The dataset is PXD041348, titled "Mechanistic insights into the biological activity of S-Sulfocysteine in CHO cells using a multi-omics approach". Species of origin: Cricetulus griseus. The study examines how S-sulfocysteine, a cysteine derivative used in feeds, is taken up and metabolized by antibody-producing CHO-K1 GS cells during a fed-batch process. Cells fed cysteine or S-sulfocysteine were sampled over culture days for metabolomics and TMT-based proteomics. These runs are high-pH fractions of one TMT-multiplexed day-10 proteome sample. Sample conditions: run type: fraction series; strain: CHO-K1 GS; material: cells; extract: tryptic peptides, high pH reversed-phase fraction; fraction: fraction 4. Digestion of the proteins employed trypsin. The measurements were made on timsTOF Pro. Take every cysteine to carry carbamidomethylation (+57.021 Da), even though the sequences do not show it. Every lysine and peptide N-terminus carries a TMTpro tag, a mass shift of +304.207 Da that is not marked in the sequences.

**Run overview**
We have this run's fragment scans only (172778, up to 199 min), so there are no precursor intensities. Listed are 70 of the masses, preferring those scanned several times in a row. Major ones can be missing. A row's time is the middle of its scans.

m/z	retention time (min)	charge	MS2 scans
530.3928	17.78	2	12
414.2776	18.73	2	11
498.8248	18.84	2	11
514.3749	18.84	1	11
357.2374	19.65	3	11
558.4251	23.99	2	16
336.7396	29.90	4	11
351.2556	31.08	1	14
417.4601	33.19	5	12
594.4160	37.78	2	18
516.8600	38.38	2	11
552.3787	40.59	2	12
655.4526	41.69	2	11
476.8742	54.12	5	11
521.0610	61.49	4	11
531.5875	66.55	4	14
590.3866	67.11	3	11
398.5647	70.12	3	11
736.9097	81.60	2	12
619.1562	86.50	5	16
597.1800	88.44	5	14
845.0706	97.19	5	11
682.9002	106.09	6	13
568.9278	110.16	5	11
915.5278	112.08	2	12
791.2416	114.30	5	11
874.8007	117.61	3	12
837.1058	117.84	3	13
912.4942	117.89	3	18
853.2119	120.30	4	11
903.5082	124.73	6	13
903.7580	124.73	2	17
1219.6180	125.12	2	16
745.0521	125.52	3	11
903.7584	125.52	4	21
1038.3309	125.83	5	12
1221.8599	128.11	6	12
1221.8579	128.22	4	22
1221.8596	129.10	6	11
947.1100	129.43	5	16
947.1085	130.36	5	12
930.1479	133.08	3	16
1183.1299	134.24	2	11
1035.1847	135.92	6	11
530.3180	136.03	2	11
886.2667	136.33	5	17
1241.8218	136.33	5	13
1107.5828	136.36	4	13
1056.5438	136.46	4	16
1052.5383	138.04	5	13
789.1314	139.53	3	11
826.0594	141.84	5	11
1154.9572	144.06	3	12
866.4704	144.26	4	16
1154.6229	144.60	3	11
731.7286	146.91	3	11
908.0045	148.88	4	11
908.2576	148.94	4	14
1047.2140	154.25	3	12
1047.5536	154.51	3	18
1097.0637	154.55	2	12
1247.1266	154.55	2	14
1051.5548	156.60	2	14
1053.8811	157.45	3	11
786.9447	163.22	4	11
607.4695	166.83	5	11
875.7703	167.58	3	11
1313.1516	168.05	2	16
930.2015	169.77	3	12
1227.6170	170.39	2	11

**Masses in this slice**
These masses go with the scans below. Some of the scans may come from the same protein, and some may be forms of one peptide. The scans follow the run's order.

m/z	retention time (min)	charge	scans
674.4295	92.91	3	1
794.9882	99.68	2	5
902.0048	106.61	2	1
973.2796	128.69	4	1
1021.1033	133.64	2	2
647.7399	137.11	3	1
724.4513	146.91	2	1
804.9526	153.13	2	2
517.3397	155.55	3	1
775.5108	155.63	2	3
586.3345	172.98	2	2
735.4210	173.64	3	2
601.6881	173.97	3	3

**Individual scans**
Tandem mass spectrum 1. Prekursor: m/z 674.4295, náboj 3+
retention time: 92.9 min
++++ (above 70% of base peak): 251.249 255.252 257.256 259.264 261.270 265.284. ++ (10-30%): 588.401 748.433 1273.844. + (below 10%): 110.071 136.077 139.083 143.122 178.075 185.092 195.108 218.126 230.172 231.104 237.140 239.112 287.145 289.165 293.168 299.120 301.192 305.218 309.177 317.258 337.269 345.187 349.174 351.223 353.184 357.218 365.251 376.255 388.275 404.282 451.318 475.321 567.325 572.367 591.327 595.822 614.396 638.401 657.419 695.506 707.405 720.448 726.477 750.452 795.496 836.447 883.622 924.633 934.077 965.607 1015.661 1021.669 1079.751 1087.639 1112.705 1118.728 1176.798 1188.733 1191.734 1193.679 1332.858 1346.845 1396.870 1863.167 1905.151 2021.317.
Peak annotations: 1273.84: y6, 588.40: b3, 748.43: b4, 475.32: b2, 1079.75: y4, 376.26: b1, 451.32: y1, 1176.80: y5, 883.62: y2
Peptide call: AVLCPPPVKK
Confidence in the match: 0.90

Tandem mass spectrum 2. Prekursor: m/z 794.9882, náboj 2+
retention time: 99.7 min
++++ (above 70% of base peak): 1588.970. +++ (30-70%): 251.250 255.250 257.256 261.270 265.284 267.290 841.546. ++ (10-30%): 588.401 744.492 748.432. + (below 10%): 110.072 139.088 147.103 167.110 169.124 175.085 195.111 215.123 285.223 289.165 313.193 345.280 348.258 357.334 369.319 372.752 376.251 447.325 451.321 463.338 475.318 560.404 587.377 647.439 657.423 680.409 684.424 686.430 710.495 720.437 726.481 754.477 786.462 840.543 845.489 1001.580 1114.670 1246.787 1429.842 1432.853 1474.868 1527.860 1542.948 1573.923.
Compared with scan 1, the neutral mass is about 432.30 Da lighter. Shared peaks include that scan's b1, b2, b3, b4 and y1. Shifted by that mass: that scan's y4 to 647.44 (y3 here), y5 to 744.49 (y4 here), y6 to 841.55 (y5 here).
Peak annotations: 1588.97: precursor, 841.55: y5, 748.43: b4, 744.49: y4, 588.40: b3, 475.32: b2, 647.44: y3, 1001.58: y6, 720.44: a4, 376.25: b1, 451.32: y1, 1114.67: y7, 845.49: b5, 372.75: y4++, 348.26: a1, 560.40: a3, 447.33: a2, 786.46: precursor-NH3++, 726.48: y4-H2O
Peptide call: AVLCPPPVK
Confidence in the match: 0.99

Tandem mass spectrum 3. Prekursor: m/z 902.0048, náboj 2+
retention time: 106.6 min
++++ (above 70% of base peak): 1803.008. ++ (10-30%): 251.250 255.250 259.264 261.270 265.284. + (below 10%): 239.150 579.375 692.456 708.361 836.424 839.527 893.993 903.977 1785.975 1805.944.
Peak annotations: 1803.01: precursor, 579.38: y2, 836.42: b5, 839.53: y4, 692.46: y3, 708.36: b4
Peptide call: GNTMQQFLQK
Confidence in the match: 0.90

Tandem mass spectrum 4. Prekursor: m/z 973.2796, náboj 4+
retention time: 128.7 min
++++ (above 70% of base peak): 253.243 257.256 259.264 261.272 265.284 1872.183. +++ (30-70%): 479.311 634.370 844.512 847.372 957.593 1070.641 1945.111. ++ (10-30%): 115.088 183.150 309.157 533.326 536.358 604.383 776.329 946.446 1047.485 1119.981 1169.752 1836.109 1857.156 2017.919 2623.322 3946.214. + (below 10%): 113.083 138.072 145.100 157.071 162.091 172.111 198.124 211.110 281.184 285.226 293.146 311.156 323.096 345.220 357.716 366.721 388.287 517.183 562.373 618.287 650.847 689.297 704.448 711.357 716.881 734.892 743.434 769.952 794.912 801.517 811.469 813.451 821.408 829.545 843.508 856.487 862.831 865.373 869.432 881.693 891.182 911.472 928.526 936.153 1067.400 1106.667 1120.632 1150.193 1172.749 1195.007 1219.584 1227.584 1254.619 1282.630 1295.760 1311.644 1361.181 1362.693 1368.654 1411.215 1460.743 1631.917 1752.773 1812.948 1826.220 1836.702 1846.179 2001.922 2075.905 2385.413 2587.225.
Peak annotations: 1872.18: b12, 844.51: b5, 957.59: b6, 847.37: y7, 634.37: b3, 1169.75: b8, 776.33: y6, 1047.49: y9, 946.45: y8, 533.33: b2, 1119.98: b27+++, 1219.58: y11, 1254.62: y21++, 1361.18: y23++, 2001.92: y19-NH3, 689.30: y5, 1311.64: y22++, 1195.01: b29+++, 2385.41: b17
Peptide call: VETPLLLVVNGKPQNSSSQATATVASRPQCE
Confidence in the match: 0.99

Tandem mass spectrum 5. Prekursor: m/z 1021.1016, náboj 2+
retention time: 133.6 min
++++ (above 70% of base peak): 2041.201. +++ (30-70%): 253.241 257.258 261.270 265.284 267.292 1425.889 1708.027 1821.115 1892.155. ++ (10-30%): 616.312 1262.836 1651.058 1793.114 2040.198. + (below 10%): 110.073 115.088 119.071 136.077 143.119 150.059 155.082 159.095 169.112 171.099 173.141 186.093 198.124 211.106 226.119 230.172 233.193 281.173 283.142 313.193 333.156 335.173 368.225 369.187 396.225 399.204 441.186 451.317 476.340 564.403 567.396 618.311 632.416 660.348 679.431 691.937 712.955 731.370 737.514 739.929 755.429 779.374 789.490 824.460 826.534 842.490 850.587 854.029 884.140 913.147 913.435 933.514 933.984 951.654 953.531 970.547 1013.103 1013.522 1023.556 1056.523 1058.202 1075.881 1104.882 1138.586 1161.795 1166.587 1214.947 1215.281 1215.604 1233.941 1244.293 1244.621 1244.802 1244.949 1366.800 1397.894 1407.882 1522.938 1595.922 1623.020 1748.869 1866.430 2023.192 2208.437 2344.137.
Peak annotations: 2041.20: precursor, 1425.89: b7, 1892.16: b12, 1821.12: b11, 1708.03: b10, 616.31: y6, 1262.84: b6, 1793.11: a11, 1161.80: b5, 1407.88: b7-H2O, 951.65: b3, 136.08: imm(Y), 1397.89: a7, 1244.80: b6-H2O, 779.37: y7, 396.23: internal PQGL, 150.06: y1, 1522.94: b8, 737.51: b1, 850.59: b2, 283.14: internal PQG
Peptide call: KLTPITYPQGLAM
Confidence in the match: 0.99

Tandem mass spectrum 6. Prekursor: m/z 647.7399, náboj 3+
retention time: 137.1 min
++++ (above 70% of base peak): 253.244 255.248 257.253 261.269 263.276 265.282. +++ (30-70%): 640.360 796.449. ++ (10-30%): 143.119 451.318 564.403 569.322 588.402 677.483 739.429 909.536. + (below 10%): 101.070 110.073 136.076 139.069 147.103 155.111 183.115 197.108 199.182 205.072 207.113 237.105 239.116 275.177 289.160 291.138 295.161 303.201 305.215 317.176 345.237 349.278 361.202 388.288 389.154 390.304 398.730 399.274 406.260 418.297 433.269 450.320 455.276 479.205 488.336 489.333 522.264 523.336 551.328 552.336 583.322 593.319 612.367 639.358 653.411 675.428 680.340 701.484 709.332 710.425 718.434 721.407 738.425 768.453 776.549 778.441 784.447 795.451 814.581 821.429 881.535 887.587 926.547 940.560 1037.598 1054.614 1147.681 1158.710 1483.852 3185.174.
Peak annotations: 796.45: b5, 640.36: b3, 451.32: y1, 564.40: y2, 677.48: y3, 739.43: b4, 909.54: b6, 569.32: b2, 136.08: imm(Y), 406.26: b1, 776.55: y4, 881.54: a6, 101.07: imm(Q), 612.37: a3, 305.22: intact tag, 1037.60: b7, 887.59: y5-NH3, 768.45: a5, 778.44: b5-H2O
Peptide call: TYAVGIQQVLLK
Confidence in the match: 0.99

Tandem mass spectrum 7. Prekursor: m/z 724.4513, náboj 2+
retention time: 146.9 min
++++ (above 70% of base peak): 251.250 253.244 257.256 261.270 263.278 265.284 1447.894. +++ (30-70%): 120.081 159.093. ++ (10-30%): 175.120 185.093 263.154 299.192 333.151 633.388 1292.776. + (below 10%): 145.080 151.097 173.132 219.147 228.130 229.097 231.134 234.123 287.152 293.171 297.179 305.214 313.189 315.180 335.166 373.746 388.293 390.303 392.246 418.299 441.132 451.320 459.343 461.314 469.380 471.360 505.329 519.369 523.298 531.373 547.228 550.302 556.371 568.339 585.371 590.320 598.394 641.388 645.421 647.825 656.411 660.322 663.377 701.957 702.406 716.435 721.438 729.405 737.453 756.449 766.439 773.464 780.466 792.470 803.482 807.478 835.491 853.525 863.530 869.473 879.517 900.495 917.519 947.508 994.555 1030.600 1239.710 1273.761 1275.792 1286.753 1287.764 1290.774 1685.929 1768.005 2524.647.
Peak annotations: 1447.89: precursor, 120.08: imm(F), 175.12: y1, 1030.60: y9, 418.30: b1, 863.53: b5, 645.42: b3, 917.52: y8, 568.34: y5-NH3, 656.41: y6, 803.48: y7, 585.37: y5, 305.21: intact tag, 900.50: y8-NH3, 531.37: b2, 390.30: a1, 1273.76: b9
Peptide call: IINFAPSLLR
Confidence in the match: 0.90

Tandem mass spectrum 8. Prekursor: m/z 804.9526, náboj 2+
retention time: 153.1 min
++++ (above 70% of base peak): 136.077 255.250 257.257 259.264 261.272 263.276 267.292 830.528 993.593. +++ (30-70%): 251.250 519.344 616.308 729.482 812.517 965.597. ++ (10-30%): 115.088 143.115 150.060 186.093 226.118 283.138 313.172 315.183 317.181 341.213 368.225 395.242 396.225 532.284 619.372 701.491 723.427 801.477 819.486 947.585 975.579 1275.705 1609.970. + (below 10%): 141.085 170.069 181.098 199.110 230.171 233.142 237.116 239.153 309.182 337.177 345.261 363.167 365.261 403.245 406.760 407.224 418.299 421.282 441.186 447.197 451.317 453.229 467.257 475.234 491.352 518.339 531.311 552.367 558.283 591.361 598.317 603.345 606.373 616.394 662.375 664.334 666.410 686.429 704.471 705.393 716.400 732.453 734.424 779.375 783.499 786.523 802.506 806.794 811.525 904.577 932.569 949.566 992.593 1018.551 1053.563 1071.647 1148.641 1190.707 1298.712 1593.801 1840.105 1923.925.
Compared with scan 5, this peptide measures about 432.30 Da lighter. Recurring here: that scan's y1, y6 and y7. Shifted by that mass: that scan's b2 to 418.30 (b1 here), b3 to 519.34 (b2 here), b5 to 729.48 (b4 here), b6 to 830.53 (b5 here), b7 to 993.59 (b6 here).
Peak annotations: 993.59: b6, 136.08: imm(Y), 830.53: b5, 812.52: b5-H2O, 729.48: b4, 519.34: b2, 616.31: y6, 965.60: a6, 975.58: b6-H2O, 283.14: internal PQG, 1275.71: b9, 150.06: y1, 396.23: internal PQGL, 701.49: a4, 418.30: b1, 779.38: y7, 467.26: internal PQGLA, 491.35: a2, 616.39: b3
Peptide call: LTPITYPQGLAM
Confidence in the match: 0.99

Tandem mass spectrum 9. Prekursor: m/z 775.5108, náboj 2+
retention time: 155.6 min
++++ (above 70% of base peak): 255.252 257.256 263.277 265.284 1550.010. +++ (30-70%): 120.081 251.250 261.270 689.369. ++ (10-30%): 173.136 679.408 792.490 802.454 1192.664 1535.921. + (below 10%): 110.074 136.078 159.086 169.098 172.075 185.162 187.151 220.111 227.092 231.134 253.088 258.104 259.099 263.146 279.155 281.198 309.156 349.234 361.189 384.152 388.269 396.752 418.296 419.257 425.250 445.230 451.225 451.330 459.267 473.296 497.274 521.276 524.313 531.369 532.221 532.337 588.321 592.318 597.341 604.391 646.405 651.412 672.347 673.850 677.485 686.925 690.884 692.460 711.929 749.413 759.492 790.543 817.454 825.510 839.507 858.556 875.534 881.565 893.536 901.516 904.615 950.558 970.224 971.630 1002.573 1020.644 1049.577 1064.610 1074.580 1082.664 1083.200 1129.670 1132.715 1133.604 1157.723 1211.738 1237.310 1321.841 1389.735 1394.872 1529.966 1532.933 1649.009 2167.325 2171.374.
Peak annotations: 1550.01: precursor, 1082.66: b7-NH3, 759.49: b4, 418.30: b1, 646.41: b3, 531.37: b2, 692.46: y3, 858.56: b5, 1132.72: y7, 971.63: b6, 904.62: y5
Peptide call: IIDLVLQK
Confidence in the match: 0.90

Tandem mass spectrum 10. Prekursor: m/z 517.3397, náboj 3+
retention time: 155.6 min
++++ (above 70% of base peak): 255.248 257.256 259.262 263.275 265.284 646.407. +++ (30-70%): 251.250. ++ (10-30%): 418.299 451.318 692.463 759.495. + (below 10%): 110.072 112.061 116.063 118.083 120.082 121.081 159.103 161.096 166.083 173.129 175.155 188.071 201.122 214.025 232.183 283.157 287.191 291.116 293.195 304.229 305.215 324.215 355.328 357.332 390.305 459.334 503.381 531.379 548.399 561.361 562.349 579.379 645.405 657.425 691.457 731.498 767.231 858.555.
Same neutral mass as scan 9, in a different charge state and at about the same time. Shared peaks include that scan's b1, b2, b3, b4, b5 and y3.
Peak annotations: 646.41: b3, 759.50: b4, 418.30: b1, 451.32: y1, 692.46: y3, 531.38: b2, 579.38: y2, 390.31: a1, 731.50: a4, 562.35: y2-NH3, 305.22: intact tag, 858.56: b5, 503.38: a2
Peptide call: IIDLVLQK
Confidence in the match: 0.90

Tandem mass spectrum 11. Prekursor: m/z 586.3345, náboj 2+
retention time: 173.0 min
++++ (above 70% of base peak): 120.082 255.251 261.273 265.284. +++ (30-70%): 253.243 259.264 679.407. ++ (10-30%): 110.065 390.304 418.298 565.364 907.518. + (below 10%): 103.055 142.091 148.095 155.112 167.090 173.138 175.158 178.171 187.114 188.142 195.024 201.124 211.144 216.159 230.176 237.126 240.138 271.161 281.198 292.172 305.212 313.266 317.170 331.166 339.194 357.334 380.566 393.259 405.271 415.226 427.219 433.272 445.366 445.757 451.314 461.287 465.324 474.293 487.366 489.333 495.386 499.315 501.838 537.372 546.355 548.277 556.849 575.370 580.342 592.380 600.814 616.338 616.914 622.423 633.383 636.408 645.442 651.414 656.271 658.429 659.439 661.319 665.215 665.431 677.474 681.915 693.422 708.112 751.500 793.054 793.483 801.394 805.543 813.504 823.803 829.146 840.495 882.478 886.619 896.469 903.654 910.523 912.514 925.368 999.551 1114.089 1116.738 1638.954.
Peak annotations: no ion series assigned
Peptide call: unidentified

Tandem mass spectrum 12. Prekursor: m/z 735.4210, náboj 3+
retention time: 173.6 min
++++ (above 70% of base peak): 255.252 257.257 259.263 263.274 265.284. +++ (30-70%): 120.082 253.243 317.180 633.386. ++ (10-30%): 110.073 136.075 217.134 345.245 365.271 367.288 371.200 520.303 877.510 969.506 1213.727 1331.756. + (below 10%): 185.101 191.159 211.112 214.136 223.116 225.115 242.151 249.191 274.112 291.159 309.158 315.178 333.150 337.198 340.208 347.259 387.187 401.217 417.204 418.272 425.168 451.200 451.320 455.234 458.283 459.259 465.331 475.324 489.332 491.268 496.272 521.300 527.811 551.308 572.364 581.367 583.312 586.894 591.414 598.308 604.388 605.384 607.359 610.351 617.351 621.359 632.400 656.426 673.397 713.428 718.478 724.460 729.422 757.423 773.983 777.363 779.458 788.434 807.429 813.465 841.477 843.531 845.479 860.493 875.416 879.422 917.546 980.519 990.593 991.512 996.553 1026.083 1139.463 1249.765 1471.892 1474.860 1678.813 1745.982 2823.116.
Peak annotations: 120.08: imm(F), 1213.73: y10, 991.51: b6, 475.32: b2, 607.36: y10++, 729.42: precursor-H2O+++
Peptide call: GIDQCIPLFVQLVLER
Confidence in the match: 0.60
Lower-ranked matches: something else (confidence 0.40)

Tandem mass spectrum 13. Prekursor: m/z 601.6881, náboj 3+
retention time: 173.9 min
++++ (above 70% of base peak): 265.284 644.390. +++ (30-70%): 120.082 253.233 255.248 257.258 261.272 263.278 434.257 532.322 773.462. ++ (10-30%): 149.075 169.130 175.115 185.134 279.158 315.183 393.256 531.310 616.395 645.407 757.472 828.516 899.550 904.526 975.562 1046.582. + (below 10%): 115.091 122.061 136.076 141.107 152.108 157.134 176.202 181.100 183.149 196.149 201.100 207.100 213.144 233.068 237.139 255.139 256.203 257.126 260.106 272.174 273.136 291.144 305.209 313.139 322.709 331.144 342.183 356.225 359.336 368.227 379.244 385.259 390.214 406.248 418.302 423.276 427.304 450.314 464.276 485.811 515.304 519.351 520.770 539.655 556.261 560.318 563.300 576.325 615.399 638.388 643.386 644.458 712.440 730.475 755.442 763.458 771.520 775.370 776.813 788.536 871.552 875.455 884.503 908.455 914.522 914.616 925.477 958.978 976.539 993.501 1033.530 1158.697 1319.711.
Peak annotations: 644.39: b3, 434.26: b1, 120.08: imm(F), 532.32: y4, 773.46: y6, 757.47: b4, 531.31: b2, 616.40: a3, 828.52: b5, 645.41: y5, 1046.58: y9, 975.56: y8, 899.55: b6, 272.17: y2, 871.55: a6, 331.14: internal AMQ, 515.30: y4-NH3, 368.23: y3-NH3, 385.26: y3
Peptide call: EPLLAAMQIFLPR
Confidence in the match: 0.99

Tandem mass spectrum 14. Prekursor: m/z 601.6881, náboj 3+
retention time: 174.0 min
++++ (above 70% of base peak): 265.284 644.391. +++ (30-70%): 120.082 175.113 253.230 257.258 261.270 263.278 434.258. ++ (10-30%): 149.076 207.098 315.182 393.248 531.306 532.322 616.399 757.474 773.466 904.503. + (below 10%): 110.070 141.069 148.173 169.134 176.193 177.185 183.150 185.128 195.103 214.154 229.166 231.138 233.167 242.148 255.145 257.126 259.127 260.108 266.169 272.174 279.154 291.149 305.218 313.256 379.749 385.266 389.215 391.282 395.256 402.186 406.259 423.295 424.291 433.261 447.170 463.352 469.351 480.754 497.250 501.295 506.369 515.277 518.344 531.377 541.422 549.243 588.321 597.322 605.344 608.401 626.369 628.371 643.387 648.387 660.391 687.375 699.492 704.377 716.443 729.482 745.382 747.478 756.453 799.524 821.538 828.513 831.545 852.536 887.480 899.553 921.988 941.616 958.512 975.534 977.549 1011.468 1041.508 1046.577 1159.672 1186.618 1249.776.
The same precursor as scan 13 and at about the same time. Shared peaks include that scan's b3, b4, b5, b6, y2, y4, y6 and y9.
Peak annotations: 644.39: b3, 120.08: imm(F), 434.26: b1, 532.32: y4, 757.47: b4, 773.47: y6, 616.40: a3, 531.31: b2, 904.50: y7, 975.53: y8, 828.51: b5, 255.15: y2-NH3, 1046.58: y9, 899.55: b6, 729.48: a4, 406.26: a1, 515.28: y9-NH3++, 272.17: y2, 1159.67: y10, 628.37: y5-NH3, 887.48: y7-NH3, 389.22: internal QIF, 958.51: y8-NH3
Peptide call: EPLLAAMQIFLPR
Confidence in the match: 0.99

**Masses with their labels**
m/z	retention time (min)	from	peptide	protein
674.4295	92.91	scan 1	AVLCPPPVKK	Rac1
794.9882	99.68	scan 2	AVLCPPPVK	Rac1
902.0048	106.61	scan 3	GNTMQQFLQK	Fam50a
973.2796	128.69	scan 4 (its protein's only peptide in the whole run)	VETPLLLVVNGKPQNSSSQATATVASRPQCE	Tetratricopeptide repeat protein 5 (A0A061ILF7) (rests on one peptide)
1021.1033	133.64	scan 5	KLTPITYPQGLAM	Rac1
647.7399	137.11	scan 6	TYAVGIQQVLLK	Ipo8
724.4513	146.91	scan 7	IINFAPSLLR	Ipo8
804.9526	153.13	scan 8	LTPITYPQGLAM	Rac1
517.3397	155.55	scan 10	IIDLVLQK	Ipo8
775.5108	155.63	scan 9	IIDLVLQK	Ipo8
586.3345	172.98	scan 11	unassigned	-
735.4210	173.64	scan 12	GIDQCIPLFVQLVLER (uncertain)	Ipo8, if the peptide is right
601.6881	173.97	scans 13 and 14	EPLLAAMQIFLPR	Ipo8

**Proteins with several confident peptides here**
- Scans 1, 2, 5 and 8: 4 peptides of small monomeric GTPase (Rac1, A0A8C2M6L2). These scans cover residues 152-164 and 194-203 of its 211 residues.
- Scans 6, 7, 9, 10, 13 and 14: 4 peptides of Importin-8 isoform X7 (Ipo8, A0A9J7GLU1). These scans cover residues 32-41, 169-181, 296-307 and 639-646 of its 1085 residues. Scan 12 may belong here too.